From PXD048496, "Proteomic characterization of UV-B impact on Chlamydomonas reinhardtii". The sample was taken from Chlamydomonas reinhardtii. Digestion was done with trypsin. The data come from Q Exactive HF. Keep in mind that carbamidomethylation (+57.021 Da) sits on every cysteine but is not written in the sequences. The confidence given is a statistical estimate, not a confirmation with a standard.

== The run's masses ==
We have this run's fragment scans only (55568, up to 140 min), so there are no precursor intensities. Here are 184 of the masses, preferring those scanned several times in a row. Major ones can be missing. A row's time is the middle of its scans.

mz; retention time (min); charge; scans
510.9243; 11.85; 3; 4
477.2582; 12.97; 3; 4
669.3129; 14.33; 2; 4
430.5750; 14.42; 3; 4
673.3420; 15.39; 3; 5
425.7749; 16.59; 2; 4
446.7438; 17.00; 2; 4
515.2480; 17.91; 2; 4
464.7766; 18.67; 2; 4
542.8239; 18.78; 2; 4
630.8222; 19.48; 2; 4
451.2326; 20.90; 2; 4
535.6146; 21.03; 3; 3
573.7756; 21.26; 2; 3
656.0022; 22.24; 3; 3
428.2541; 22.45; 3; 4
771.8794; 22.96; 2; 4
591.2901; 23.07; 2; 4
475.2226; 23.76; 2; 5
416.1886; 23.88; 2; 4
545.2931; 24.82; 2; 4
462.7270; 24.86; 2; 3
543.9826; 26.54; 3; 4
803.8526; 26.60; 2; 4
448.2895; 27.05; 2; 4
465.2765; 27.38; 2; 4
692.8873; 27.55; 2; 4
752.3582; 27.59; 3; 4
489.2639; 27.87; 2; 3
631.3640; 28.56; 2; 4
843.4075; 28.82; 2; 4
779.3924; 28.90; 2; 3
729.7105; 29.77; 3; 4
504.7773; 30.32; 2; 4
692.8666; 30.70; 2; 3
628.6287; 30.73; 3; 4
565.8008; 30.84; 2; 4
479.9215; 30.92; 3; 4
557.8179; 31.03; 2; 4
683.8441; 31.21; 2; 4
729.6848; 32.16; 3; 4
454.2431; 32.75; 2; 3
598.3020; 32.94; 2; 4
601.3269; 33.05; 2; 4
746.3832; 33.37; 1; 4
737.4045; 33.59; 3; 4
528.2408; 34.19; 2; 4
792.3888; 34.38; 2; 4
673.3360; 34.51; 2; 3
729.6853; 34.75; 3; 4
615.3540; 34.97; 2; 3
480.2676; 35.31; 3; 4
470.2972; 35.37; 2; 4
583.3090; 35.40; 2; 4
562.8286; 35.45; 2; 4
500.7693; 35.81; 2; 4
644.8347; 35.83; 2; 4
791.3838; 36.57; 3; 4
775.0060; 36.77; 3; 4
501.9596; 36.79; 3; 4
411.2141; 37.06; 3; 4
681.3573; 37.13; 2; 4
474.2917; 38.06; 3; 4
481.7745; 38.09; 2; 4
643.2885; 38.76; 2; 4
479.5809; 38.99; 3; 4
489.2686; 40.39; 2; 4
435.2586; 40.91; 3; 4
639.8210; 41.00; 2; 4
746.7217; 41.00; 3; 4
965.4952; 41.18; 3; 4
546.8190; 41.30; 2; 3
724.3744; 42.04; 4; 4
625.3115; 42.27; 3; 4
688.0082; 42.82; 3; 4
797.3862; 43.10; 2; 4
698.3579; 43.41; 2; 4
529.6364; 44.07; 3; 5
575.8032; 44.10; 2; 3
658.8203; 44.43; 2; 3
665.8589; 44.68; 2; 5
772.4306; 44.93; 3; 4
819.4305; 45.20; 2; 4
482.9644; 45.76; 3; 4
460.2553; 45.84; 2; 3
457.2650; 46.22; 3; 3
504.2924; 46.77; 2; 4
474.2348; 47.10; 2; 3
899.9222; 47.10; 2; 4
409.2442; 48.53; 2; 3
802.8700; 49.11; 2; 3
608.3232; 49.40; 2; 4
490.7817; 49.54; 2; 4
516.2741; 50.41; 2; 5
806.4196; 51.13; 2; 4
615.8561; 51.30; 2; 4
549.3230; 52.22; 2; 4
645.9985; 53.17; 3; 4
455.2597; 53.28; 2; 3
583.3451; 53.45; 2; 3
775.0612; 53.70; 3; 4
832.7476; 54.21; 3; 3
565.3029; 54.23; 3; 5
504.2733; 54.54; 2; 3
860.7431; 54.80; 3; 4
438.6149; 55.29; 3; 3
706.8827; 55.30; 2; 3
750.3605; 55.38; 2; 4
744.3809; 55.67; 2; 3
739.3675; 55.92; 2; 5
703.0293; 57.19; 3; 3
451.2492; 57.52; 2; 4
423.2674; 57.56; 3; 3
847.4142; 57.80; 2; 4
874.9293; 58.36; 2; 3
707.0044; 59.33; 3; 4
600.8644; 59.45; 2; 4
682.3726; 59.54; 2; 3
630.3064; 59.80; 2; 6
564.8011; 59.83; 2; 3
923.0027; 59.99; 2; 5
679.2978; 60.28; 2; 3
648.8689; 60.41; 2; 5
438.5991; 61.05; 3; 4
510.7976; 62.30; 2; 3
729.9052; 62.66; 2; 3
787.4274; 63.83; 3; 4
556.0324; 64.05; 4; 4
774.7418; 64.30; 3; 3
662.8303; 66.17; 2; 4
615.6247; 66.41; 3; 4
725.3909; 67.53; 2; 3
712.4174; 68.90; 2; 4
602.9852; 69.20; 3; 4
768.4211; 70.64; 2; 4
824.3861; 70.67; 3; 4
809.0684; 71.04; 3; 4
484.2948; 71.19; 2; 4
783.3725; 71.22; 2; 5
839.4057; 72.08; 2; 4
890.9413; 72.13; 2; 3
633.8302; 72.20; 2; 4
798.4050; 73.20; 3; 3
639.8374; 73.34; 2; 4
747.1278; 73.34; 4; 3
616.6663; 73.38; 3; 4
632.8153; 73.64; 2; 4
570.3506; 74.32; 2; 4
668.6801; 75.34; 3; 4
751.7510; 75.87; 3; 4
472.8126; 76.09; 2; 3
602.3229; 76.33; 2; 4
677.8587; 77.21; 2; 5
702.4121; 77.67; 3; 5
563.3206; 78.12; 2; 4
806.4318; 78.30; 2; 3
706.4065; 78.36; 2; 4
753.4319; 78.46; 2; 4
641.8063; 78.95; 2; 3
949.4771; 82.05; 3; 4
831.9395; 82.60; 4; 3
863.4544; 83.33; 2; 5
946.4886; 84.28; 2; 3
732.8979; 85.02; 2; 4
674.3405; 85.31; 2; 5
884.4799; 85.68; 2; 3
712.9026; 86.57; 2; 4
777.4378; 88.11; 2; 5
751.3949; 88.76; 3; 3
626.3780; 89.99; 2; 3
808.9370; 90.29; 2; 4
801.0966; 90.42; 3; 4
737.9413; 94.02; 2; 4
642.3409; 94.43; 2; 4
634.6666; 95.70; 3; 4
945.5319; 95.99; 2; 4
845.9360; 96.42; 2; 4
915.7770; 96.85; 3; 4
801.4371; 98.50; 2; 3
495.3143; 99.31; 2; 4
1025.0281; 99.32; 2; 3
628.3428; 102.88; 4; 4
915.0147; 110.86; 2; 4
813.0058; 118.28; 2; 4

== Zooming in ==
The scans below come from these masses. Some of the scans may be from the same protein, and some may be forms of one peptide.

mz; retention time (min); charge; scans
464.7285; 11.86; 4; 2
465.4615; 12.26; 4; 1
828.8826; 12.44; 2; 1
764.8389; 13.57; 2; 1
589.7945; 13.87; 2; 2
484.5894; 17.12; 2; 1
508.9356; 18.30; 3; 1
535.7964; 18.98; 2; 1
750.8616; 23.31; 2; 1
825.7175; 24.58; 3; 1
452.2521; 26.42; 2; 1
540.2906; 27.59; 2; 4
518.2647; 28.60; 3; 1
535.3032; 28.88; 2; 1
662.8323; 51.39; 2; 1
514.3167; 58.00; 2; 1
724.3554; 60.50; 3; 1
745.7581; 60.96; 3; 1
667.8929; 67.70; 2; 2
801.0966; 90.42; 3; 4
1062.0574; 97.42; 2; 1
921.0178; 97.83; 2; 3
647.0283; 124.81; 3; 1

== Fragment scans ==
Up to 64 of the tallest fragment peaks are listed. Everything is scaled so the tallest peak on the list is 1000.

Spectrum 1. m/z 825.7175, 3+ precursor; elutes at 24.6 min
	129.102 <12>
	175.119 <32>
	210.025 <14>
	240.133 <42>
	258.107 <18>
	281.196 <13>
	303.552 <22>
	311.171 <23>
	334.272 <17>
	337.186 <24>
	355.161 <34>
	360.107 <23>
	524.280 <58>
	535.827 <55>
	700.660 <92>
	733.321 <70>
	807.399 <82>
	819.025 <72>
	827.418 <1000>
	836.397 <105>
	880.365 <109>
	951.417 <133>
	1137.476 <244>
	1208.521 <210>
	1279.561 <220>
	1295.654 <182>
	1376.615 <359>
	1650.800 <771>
Marked peaks:
- y1, 175.119
- internal-AAP, 240.133
- internal-AAD, 258.107
- b4, 311.171
- internal-PAAD, 355.161
- b7, 524.280
- y7, 836.397
- y8, 951.417
- y10, 1137.476
- y11, 1208.521
- y12, 1279.561
- y13, 1376.615
Candidate: AAAPAAAATSSASAPAADADNDDAFVR (0.90)

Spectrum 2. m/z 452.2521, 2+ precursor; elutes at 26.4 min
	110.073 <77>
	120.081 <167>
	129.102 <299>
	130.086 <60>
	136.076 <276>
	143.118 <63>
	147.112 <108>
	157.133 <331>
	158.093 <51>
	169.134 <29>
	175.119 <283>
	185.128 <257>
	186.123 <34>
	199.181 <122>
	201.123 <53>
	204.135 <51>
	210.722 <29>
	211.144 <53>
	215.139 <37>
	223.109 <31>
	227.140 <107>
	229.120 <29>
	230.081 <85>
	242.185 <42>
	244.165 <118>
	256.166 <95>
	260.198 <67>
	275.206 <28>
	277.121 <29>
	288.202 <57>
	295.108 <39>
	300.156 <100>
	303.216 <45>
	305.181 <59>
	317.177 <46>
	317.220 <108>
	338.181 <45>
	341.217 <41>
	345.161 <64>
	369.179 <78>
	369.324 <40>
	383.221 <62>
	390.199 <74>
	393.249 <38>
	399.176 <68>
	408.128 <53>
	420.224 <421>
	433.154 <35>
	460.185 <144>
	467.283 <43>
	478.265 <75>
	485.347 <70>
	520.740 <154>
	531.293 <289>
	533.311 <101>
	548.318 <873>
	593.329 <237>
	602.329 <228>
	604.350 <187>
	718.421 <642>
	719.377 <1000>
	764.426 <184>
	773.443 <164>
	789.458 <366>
Marked peaks:
- y1-H2O, 129.102
- y1-NH3, 130.086
- y1, 147.112
- a2, 157.133
- b2, 185.128
- y2-H2O, 242.185
- y2, 260.198
- b3, 300.156
- internal-AIC, 345.161
- y3, 420.224
- internal-DAIC, 460.185
- y4, 533.311
- y5, 604.350
- y6, 719.377
Candidate: ALDAICLK (0.99)

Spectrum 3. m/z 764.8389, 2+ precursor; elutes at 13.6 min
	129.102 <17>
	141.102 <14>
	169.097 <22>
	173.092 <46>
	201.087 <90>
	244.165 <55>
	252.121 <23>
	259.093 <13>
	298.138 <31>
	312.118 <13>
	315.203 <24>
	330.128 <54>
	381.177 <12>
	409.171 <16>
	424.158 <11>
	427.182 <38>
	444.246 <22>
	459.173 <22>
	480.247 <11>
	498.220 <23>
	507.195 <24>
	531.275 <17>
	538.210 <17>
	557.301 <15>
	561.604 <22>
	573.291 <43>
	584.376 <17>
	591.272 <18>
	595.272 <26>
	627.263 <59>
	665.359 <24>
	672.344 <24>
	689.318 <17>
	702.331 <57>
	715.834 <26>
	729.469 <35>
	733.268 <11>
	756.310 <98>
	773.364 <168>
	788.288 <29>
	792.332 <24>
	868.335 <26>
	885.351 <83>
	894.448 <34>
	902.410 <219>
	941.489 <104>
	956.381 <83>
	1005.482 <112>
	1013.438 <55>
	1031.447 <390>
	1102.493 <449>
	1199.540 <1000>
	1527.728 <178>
Marked peaks:
- y1-H2O, 129.102
- internal-PA-CO, 141.102
- internal-PA, 169.097
- a2, 173.092
- b2, 201.087
- y2, 244.165
- internal-EE, 259.093
- internal-EPA, 298.138
- b3-H2O, 312.118
- y3, 315.203
- b3, 330.128
- b4-H2O, 409.171
- b4, 427.182
- y4, 444.246
- internal-EEAE, 459.173
- b5, 498.220
- y5, 573.291
- y11-H2O²⁺, 591.272
- b6, 627.263
- y6, 702.331
- b7, 756.310
- y7, 773.364
- y8, 902.410
- b9, 956.381
- y9-H2O, 1013.438
- y9, 1031.447
- y10, 1102.493
- y11, 1199.540
Candidate: AEEPAEEAEEEAPK (0.99)

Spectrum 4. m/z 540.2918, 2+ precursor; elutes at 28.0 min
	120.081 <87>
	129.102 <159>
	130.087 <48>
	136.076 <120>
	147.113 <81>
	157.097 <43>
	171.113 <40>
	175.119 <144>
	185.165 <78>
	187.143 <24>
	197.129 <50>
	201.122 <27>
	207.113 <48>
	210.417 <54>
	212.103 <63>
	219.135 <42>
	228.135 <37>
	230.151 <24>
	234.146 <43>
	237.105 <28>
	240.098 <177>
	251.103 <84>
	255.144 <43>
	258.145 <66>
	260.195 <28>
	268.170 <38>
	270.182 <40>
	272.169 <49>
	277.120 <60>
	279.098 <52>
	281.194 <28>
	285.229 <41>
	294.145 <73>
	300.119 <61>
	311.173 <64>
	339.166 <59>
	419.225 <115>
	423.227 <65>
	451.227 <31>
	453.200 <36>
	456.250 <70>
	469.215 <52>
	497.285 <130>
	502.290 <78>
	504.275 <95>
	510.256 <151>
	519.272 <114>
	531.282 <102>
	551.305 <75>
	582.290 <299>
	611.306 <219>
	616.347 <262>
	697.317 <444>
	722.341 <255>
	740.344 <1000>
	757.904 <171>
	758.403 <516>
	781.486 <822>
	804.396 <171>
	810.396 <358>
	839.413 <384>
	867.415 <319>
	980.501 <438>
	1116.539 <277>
Marked peaks:
- a2, 129.102
- y1-NH3, 130.087
- imm. Y, 136.076
- y1, 147.113
- b2, 157.097
- y2, 234.146
- b3, 270.182
- y4, 419.225
- p-H2O²⁺, 531.282
- y5, 582.290
- y6, 697.317
- y7, 810.396
- y9, 980.501
Candidate: VGLLDYGQSK (0.99)

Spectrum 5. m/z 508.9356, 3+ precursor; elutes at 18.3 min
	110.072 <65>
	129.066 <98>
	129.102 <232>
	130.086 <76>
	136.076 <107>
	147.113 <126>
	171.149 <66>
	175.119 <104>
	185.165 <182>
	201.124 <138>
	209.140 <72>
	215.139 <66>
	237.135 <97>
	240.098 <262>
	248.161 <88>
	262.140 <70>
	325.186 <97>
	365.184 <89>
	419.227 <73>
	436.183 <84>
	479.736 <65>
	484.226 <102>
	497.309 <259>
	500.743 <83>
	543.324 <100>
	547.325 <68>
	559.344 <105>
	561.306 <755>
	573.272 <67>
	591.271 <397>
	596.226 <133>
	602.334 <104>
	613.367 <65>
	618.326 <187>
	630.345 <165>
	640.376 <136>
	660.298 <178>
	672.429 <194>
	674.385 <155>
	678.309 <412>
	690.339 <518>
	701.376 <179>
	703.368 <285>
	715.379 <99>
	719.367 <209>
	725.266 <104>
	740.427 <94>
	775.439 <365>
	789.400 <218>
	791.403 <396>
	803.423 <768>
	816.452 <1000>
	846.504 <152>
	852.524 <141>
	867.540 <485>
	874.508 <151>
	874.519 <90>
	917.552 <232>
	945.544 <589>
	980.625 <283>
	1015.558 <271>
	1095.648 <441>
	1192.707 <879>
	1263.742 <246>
Marked peaks:
- imm. H, 110.072
- y1-H2O, 129.102
- y1-NH3, 130.086
- y1, 147.113
- a2, 209.140
- b2, 237.135
- y2, 262.140
- y5, 559.344
- b5, 596.226
- y6, 672.429
- b6, 725.266
Candidate: HVDEDEKLALLDK (0.90)

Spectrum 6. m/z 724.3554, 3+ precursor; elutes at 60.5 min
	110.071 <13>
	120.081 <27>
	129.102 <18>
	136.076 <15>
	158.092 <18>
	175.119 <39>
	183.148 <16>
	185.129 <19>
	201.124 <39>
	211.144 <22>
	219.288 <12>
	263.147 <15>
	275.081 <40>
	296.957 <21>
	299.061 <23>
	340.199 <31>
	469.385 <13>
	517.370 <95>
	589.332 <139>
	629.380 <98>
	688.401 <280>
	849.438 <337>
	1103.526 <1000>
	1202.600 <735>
Marked peaks:
- imm. H, 110.071
- imm. F, 120.081
- y1-NH3, 158.092
- y1, 175.119
- internal-PI-CO, 183.148
- b2, 201.124
- internal-PI, 211.144
- internal-NC, 275.081
- y5, 589.332
- y6, 688.401
- y10, 1103.526
- y11, 1202.600
Candidate: SLNCPIFHVNADDVESVVR (0.90)

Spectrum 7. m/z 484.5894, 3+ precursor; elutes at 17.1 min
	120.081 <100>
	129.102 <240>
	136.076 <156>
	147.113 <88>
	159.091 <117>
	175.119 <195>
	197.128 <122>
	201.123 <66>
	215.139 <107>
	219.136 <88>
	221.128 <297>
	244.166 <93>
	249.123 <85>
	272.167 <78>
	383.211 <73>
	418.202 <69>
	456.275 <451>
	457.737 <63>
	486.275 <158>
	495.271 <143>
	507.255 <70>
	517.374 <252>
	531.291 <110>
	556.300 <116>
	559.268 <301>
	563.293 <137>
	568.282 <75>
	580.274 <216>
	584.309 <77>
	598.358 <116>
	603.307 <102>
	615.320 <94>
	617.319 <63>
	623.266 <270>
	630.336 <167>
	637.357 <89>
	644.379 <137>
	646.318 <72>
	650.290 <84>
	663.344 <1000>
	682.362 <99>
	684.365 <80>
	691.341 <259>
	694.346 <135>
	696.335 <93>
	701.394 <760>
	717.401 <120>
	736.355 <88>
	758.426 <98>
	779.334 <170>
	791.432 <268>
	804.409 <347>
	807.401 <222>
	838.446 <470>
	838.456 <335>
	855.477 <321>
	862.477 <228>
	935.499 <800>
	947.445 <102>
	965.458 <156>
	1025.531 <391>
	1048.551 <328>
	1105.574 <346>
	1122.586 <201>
Marked peaks:
- imm. Y, 136.076
- y1, 175.119
- b2, 201.123
- y10-H2O²⁺, 617.319
- y5-NH3, 646.318
- y5, 663.344
- y6, 791.432
- y7, 862.477
- y8, 1025.531
- y9-NH3, 1105.574
- y9, 1122.586
Candidate: TVEPYAKPLYDR (0.99)

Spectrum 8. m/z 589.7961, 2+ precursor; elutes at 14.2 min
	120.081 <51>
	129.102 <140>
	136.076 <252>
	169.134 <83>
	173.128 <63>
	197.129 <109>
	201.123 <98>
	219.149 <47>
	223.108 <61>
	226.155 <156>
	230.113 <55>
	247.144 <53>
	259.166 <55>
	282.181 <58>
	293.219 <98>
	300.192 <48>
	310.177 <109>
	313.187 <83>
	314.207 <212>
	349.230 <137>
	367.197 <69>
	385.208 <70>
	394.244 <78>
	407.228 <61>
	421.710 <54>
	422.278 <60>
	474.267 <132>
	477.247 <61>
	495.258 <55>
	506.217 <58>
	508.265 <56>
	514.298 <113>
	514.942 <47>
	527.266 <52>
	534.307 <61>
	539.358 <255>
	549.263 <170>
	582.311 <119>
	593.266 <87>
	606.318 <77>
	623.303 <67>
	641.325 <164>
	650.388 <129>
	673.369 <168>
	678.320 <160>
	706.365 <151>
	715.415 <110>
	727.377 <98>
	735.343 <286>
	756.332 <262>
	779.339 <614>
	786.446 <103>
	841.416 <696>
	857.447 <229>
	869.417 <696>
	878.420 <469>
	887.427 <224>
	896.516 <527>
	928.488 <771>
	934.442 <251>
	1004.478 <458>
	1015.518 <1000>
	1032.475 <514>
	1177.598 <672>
Marked peaks:
- y1-H2O, 129.102
- imm. Y, 136.076
- a2, 223.108
- y2, 310.177
- y8²⁺, 508.265
- b5, 593.266
- b6, 756.332
- a7, 841.416
- y6, 857.447
- b7, 869.417
- y7, 928.488
- a8, 1004.478
- y8, 1015.518
- b8, 1032.475
Candidate: YSADRYLYK (0.99)
Looks chimeric with: SPVTQQPKPVV, charge 2, m/z 590.34; its peaks: y3 314.207, b4 385.208, y5 539.358, b6 641.325, y8 896.516

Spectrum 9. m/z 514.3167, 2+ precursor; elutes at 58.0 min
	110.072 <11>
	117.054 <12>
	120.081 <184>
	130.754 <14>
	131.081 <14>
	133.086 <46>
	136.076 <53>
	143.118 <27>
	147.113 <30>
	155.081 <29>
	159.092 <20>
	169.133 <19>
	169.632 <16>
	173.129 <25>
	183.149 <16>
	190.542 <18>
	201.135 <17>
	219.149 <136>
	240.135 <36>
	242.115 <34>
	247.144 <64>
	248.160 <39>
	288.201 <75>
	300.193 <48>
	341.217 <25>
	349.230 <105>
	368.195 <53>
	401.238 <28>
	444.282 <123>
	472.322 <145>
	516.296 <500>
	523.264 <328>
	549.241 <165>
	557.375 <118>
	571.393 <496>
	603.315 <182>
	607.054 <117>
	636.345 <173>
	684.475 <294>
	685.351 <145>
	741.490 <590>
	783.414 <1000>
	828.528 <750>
Marked peaks:
- y2, 288.201
- internal-GLVA, 341.217
- y4, 472.322
- y5, 571.393
- y6, 684.475
- y7, 741.490
- y8, 828.528
Candidate: AGASGLVALLR (0.99)

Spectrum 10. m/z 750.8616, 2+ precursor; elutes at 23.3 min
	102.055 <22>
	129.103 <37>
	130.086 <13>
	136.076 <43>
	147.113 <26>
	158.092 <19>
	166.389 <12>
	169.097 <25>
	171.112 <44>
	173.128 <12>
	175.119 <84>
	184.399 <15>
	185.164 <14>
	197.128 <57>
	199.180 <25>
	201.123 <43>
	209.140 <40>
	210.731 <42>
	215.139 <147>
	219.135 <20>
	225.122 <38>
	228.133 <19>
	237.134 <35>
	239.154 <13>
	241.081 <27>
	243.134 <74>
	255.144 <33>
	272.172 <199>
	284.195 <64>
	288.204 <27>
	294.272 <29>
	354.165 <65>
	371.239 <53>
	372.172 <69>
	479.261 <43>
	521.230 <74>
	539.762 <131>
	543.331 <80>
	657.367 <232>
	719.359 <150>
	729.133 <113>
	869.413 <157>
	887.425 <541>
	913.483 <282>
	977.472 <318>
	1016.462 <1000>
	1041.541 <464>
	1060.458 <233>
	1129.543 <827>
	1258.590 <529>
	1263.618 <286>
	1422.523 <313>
Marked peaks:
- a1, 102.055
- y1-NH3, 158.092
- internal-AV, 171.112
- y1, 175.119
- internal-VP, 197.128
- a2, 215.139
- b2-H2O, 225.122
- b2, 243.134
- y2-NH3, 255.144
- y2, 272.172
- b3-H2O, 354.165
- y3, 371.239
- b3, 372.172
- y6, 657.367
- y8-H2O, 869.413
- y8, 887.425
- y9, 1016.462
- y10, 1129.543
- y11, 1258.590
Candidate: EIELEDDNTAVPR (0.99)

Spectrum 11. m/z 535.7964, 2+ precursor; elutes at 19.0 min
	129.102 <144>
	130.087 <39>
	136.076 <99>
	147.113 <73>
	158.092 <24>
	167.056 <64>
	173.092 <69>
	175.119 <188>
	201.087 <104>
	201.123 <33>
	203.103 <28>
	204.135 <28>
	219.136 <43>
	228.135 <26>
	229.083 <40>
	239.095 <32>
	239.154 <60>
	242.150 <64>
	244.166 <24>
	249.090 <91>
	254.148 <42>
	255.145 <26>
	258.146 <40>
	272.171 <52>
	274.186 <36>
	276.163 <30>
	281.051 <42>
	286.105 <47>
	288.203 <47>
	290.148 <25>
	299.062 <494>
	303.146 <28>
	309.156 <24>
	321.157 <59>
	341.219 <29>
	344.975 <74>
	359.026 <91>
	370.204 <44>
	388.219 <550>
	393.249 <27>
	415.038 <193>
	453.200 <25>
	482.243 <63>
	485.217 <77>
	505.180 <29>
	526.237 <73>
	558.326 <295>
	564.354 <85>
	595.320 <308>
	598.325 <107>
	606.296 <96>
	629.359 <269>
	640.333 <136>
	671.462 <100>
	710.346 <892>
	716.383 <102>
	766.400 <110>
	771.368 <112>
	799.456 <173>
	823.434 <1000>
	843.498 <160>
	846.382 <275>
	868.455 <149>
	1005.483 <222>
Marked peaks:
- y1-H2O, 129.102
- y1-NH3, 130.087
- y1, 147.113
- a2, 173.092
- b2, 201.087
- y4, 388.219
- y6, 558.326
- y7, 629.359
Candidate: AEAGLAGLPGSK (0.90)

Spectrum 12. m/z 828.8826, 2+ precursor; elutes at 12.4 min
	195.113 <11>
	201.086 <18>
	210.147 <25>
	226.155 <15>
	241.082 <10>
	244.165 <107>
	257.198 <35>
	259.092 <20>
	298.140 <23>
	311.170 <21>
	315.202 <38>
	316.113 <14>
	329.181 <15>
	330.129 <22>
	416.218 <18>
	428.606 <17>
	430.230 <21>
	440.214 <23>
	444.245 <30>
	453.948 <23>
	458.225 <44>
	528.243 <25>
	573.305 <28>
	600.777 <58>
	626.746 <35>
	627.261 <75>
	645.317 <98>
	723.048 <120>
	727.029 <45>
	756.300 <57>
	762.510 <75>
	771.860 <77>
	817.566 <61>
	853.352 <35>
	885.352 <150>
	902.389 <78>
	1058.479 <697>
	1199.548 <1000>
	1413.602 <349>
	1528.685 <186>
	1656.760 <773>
Against scan 3, this peptide measures about 128.09 Da heavier. Recurring here: that scan's y2, y3, y4 and y11. Shifted by that mass: scan 3's b2 to 329.181 (b3 here), b3 to 458.225 (b4 here).
Marked peaks:
- y2-H2O, 226.155
- y2, 244.165
- internal-EPA, 298.140
- b3-H2O, 311.170
- y3, 315.202
- b3, 329.181
- internal-AEE, 330.129
- a4, 430.230
- b4-H2O, 440.214
- y4, 444.245
- b4, 458.225
- internal-PAEEAE, 627.261
- y11, 1199.548
- b13, 1413.602
- p, 1656.760
Candidate: KAEEPAEEAEEEAPK (0.90)

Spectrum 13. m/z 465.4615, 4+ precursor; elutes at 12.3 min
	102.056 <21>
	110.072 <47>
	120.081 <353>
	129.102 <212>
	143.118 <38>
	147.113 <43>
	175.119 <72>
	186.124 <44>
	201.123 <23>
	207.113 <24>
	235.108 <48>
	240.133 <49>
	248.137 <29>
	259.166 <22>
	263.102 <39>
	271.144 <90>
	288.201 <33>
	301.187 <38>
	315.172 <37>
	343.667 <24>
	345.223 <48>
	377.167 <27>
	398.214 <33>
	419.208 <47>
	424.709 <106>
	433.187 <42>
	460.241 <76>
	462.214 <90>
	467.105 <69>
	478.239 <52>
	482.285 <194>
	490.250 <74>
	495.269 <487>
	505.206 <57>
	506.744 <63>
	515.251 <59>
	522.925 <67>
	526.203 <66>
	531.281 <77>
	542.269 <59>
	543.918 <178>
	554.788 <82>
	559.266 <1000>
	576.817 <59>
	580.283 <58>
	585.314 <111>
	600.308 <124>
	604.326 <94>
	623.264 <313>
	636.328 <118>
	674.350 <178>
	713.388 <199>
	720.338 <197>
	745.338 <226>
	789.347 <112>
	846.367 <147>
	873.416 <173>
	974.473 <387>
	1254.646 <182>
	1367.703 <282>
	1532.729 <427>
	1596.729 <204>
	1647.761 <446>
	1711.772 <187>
Marked peaks:
- imm. E, 102.056
- imm. F, 120.081
- y1, 175.119
- a2, 235.108
- b2, 263.102
- y4-CH4SO, 462.214
- y5-CH4SO, 559.266
- y5, 623.264
- y13-CH4SO, 1532.729
- y13, 1596.729
- y14-CH4SO, 1647.761
- y14, 1711.772
Candidate: FDTCLREEGKPM(ox)M(ox)GR (0.90)

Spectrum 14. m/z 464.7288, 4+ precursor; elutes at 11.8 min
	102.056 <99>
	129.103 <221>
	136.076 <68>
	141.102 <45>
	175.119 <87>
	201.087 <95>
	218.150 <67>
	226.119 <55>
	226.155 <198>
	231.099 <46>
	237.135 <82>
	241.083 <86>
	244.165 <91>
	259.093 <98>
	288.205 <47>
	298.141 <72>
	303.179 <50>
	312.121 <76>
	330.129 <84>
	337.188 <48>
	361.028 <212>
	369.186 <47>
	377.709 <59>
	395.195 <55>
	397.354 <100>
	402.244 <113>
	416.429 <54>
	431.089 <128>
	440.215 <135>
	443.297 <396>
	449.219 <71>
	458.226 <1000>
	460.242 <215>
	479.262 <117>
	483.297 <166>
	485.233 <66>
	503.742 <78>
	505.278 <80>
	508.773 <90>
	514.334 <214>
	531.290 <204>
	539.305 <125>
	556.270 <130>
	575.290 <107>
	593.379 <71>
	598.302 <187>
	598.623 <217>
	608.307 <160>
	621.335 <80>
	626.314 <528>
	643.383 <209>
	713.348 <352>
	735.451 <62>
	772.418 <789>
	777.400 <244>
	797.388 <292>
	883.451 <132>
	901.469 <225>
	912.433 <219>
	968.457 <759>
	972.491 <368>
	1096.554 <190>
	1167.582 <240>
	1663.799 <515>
Compared with scan 12, this peptide measures about 199.14 Da heavier. The peaks in common include scan 12's b4. Moved by the same mass: that scan's y2 to 443.297 (y4 here), y3 to 514.334 (y5 here), y4 to 643.383 (y6 here).
Marked peaks:
- imm. E, 102.056
- y1-H2O, 129.103
- y2, 218.150
- internal-EPA, 298.141
- internal-AEE-H2O, 312.121
- internal-AEE, 330.129
- y7-H2O²⁺, 377.709
- b4-H2O, 440.215
- y4, 443.297
- b4, 458.226
- y5, 514.334
- b6-H2O, 608.307
- b6, 626.314
- y6, 643.383
- y7, 772.418
- y8-H2O, 883.451
- y8, 901.469
- y9, 972.491
Candidate: KAEEPAEEAEEEAPKAK (0.99)

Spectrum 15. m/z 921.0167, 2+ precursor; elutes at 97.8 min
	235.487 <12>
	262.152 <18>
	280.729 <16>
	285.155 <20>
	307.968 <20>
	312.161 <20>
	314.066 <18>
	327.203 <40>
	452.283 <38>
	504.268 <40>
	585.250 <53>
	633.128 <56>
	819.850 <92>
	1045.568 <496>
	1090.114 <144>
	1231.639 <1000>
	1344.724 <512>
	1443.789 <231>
Marked peaks:
- y2, 262.152
- internal-GLN, 285.155
- internal-LNV, 327.203
- y4, 504.268
- y9, 1045.568
- y10, 1231.639
- y11, 1344.724
- y12, 1443.789
Candidate: LGLNVLWSNQVLELSR (0.90)

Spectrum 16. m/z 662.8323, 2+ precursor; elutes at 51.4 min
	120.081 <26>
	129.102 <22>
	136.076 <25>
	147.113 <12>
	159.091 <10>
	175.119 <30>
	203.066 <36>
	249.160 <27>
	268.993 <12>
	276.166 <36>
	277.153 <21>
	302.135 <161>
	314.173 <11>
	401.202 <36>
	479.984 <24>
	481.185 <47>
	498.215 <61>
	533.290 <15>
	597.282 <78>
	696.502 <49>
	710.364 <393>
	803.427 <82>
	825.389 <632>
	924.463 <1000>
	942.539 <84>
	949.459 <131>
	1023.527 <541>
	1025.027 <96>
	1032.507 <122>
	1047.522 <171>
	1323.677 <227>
Marked peaks:
- imm. Y, 136.076
- y1, 175.119
- b2, 203.066
- b3, 302.135
- internal-DVV, 314.173
- b4, 401.202
- y3-NH3, 481.185
- y3, 498.215
- y4, 597.282
- y5, 710.364
- y6, 825.389
- y7, 924.463
- y8, 1023.527
Candidate: SDVVVDLVCYR (0.99)

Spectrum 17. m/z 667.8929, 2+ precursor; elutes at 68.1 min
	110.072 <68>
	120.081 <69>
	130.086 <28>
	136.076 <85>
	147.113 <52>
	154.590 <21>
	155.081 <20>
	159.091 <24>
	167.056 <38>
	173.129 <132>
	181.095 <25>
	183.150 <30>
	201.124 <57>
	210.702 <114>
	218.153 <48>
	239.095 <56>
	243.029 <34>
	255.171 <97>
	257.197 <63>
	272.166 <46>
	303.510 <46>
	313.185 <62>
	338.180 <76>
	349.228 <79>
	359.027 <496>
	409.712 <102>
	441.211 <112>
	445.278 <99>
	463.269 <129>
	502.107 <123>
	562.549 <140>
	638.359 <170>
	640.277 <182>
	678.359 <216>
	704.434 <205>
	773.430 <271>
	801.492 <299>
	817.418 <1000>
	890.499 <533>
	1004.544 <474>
Marked peaks:
- imm. H, 110.072
- y1-NH3, 130.086
- y1, 147.113
- y2-NH3, 201.124
- y2, 218.153
- b2, 255.171
- y4, 445.278
- b4, 463.269
- b7, 678.359
- b8-H2O, 773.430
- y8, 801.492
- b9, 890.499
- b10, 1004.544
Candidate: (fo)-LIAHAGSLVNLAK (0.90)

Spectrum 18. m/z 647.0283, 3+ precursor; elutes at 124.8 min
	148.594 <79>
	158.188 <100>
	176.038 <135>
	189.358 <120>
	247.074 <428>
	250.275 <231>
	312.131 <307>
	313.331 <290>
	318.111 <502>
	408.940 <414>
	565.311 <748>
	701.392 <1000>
Marked peaks:
- b1, 176.038
- b2, 247.074
- b3, 318.111
- y7, 701.392
Candidate: (fo)-M(ox)AAVAPNLTILVGELVGAR (0.40)

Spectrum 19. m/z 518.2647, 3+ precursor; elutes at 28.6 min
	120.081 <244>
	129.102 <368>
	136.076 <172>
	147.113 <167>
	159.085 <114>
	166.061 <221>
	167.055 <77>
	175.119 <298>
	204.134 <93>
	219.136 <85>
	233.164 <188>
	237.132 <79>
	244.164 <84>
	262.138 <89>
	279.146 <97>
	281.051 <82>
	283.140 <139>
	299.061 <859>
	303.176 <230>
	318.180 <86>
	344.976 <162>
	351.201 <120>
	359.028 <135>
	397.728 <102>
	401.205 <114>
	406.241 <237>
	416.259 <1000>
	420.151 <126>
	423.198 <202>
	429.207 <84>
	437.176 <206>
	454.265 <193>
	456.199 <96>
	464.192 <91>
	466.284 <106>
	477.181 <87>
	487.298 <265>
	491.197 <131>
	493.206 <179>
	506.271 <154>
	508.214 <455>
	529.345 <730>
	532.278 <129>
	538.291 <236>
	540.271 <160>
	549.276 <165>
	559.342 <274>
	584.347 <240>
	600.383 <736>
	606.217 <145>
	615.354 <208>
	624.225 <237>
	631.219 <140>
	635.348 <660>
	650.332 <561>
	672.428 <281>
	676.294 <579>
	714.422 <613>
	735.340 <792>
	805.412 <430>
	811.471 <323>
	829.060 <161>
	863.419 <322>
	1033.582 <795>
Marked peaks:
- y1-H2O, 129.102
- y1, 147.113
- b1, 166.061
- a2, 237.132
- y2, 262.138
- y5, 559.342
- b5-H2O, 606.217
- b5, 624.225
- y6, 672.428
Candidate: (fo)-HVDEDEKLALLDK (0.40)

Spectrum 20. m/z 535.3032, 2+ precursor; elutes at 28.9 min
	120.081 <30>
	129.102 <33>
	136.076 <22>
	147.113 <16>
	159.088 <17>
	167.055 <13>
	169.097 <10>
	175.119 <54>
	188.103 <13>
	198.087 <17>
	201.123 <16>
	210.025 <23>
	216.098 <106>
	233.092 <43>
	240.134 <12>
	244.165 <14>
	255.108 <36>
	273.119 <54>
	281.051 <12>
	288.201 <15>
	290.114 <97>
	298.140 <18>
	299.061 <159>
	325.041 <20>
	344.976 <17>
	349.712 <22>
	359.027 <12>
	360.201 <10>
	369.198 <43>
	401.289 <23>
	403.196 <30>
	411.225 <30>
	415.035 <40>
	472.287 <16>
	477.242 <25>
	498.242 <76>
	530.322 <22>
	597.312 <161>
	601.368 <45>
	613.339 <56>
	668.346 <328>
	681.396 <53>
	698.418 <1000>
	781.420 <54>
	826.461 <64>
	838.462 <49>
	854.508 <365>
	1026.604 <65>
Marked peaks:
- internal-PA, 169.097
- y1, 175.119
- a2, 188.103
- b2-H2O, 198.087
- b2, 216.098
- b3-H2O, 255.108
- b3, 273.119
- y2, 288.201
- internal-PAE, 298.140
- y6²⁺, 349.712
- y3, 401.289
- internal-PAEL, 411.225
- y4, 530.322
- y5, 601.368
- y6-NH3, 681.396
- y6, 698.418
- y8, 854.508
Candidate: NTGVPAELLR (0.99)

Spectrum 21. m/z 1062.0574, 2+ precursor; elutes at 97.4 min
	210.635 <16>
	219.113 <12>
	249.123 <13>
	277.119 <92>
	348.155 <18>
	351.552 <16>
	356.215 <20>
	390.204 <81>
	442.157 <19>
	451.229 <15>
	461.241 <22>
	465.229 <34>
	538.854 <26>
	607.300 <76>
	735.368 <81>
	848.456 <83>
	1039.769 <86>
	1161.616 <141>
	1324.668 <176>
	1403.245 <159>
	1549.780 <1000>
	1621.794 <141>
Marked peaks:
- a2, 249.123
- b2, 277.119
- b3, 390.204
- y5, 465.229
- y7, 607.300
- y8, 735.368
- y9, 848.456
- y12, 1161.616
- y13, 1324.668
- y15, 1549.780
Candidate: FELLAPQYAELLQAASSGSK (0.90)

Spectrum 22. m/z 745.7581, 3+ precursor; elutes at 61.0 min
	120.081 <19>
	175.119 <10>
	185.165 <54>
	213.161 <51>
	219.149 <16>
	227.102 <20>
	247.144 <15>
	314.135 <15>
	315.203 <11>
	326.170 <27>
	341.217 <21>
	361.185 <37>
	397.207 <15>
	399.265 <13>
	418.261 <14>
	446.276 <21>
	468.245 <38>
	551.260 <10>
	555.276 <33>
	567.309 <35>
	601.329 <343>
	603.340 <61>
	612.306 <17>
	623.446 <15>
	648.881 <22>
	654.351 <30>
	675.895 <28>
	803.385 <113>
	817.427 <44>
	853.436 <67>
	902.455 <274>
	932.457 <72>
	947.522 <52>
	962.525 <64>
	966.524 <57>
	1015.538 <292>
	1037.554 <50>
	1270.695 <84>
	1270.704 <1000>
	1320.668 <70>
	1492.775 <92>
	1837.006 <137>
Marked peaks:
- a2, 185.165
- b2, 213.161
- internal-PE, 227.102
- internal-SPE, 314.135
- internal-PEV, 326.170
- internal-VAAV, 341.217
- internal-PEVA, 397.207
- b4, 399.265
- y4, 418.261
- internal-PEVAA, 468.245
- internal-PEVAAV, 567.309
- y6, 603.340
- y8, 817.427
- y9, 932.457
- y19²⁺, 962.525
- y12, 1270.704
- y18, 1837.006
Candidate: VLVSPEVAAVPLKDVDGQLASK (0.90)

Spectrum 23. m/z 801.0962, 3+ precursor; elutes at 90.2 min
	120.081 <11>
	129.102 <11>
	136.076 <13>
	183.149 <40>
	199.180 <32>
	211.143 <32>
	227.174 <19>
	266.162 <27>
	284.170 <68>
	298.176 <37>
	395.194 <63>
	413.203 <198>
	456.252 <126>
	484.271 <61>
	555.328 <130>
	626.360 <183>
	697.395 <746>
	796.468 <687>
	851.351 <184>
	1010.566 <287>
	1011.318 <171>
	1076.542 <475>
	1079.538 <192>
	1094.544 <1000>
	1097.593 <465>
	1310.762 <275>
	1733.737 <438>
Marked peaks:
- y1-H2O, 129.102
- internal-PL-CO, 183.149
- a2, 199.180
- internal-PL, 211.143
- b2, 227.174
- y2-H2O, 266.162
- y2, 284.170
- internal-PLS, 298.176
- internal-PLSD, 413.203
- y4, 456.252
- y5, 555.328
- y6, 626.360
- y7, 697.395
- y8, 796.468
- y10, 1010.566
- b12-H2O, 1076.542
- y23-NH3²⁺, 1079.538
- b12, 1094.544
- y11, 1097.593
Candidate: LLGPELDGNGGAPLSDVVAAVTAHK (0.90)

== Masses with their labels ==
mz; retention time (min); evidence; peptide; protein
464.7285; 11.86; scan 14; KAEEPAEEAEEEAPKAK; Nop domain-containing protein (A0A2K3DAI9)
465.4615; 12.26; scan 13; FDTCLREEGKPM(ox)M(ox)GR; 2-oxoglutarate dehydrogenase, mitochondrial (A0A2K3D581)
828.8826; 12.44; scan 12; KAEEPAEEAEEEAPK; Nop domain-containing protein (A0A2K3DAI9)
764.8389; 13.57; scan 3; AEEPAEEAEEEAPK; Nop domain-containing protein (A0A2K3DAI9)
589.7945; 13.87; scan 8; YSADRYLYK; Asa1
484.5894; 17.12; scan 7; TVEPYAKPLYDR; Importin N-terminal domain-containing protein (A0A2K3D415)
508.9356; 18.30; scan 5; HVDEDEKLALLDK; Nop domain-containing protein (A0A2K3DAI9)
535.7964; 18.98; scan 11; AEAGLAGLPGSK; Pherophorin domain-containing protein (A0A2K3DYH1)
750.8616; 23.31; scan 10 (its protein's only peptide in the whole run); EIELEDDNTAVPR; Brix domain-containing protein (A0A2K3DBD9) (rests on one peptide)
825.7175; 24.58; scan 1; AAAPAAAATSSASAPAADADNDDAFVR; Uncharacterized protein (A8HXG8)
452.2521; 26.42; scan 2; ALDAICLK; Uncharacterized protein (A0A2K3D1X5)
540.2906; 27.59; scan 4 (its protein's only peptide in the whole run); VGLLDYGQSK; LysM domain-containing protein (A0A2K3DRF4) (rests on one peptide)
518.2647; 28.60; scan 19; (fo)-HVDEDEKLALLDK (only a guess); Nop domain-containing protein (A0A2K3DAI9), if the peptide is right
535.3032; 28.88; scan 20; NTGVPAELLR; 2-oxoglutarate dehydrogenase, mitochondrial (A0A2K3D581)
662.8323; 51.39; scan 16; SDVVVDLVCYR; 2-oxoglutarate dehydrogenase, mitochondrial (A0A2K3D581)
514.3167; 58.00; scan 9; AGASGLVALLR; Uncharacterized protein (A0A2K3D1X5)
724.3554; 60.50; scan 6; SLNCPIFHVNADDVESVVR; 2-oxoglutarate dehydrogenase, mitochondrial (A0A2K3D581)
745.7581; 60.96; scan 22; VLVSPEVAAVPLKDVDGQLASK; Asa1
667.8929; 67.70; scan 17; (fo)-LIAHAGSLVNLAK; Nop domain-containing protein (A0A2K3DAI9)
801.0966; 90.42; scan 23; LLGPELDGNGGAPLSDVVAAVTAHK; Asa1
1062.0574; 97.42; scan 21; FELLAPQYAELLQAASSGSK; Asa1
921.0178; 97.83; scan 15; LGLNVLWSNQVLELSR; Nop domain-containing protein (A0A2K3DAI9)
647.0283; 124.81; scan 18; (fo)-M(ox)AAVAPNLTILVGELVGAR (only a guess); Nop domain-containing protein (A0A2K3DAI9), if the peptide is right

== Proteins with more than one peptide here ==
- Scans 2 and 9: 2 peptides of Uncharacterized protein (CHLRE_12g492350v5, A0A2K3D1X5). These scans cover residues 238-245 and 252-262 of its 678 residues.
- Scans 3, 5, 12, 14, 15 and 17: 6 peptides of Nop domain-containing protein (CHLRE_10g441400v5, A0A2K3DAI9). These scans cover residues 79-91, 101-116, 297-309 and 455-471 of its 508 residues. Scans 18 and 19 may belong here too.
- Scans 6, 13, 16 and 20: 4 peptides of 2-oxoglutarate dehydrogenase, mitochondrial (CHLRE_12g537200v5, A0A2K3D581). These scans cover residues 464-482, 496-506, 599-608 and 988-1002 of its 1042 residues.
- Scans 8, 21, 22 and 23: 4 peptides of ATP syntase-associated protein ASA1 (Asa1, Q85KI7). These scans cover residues 222-263 and 318-351 of its 576 residues.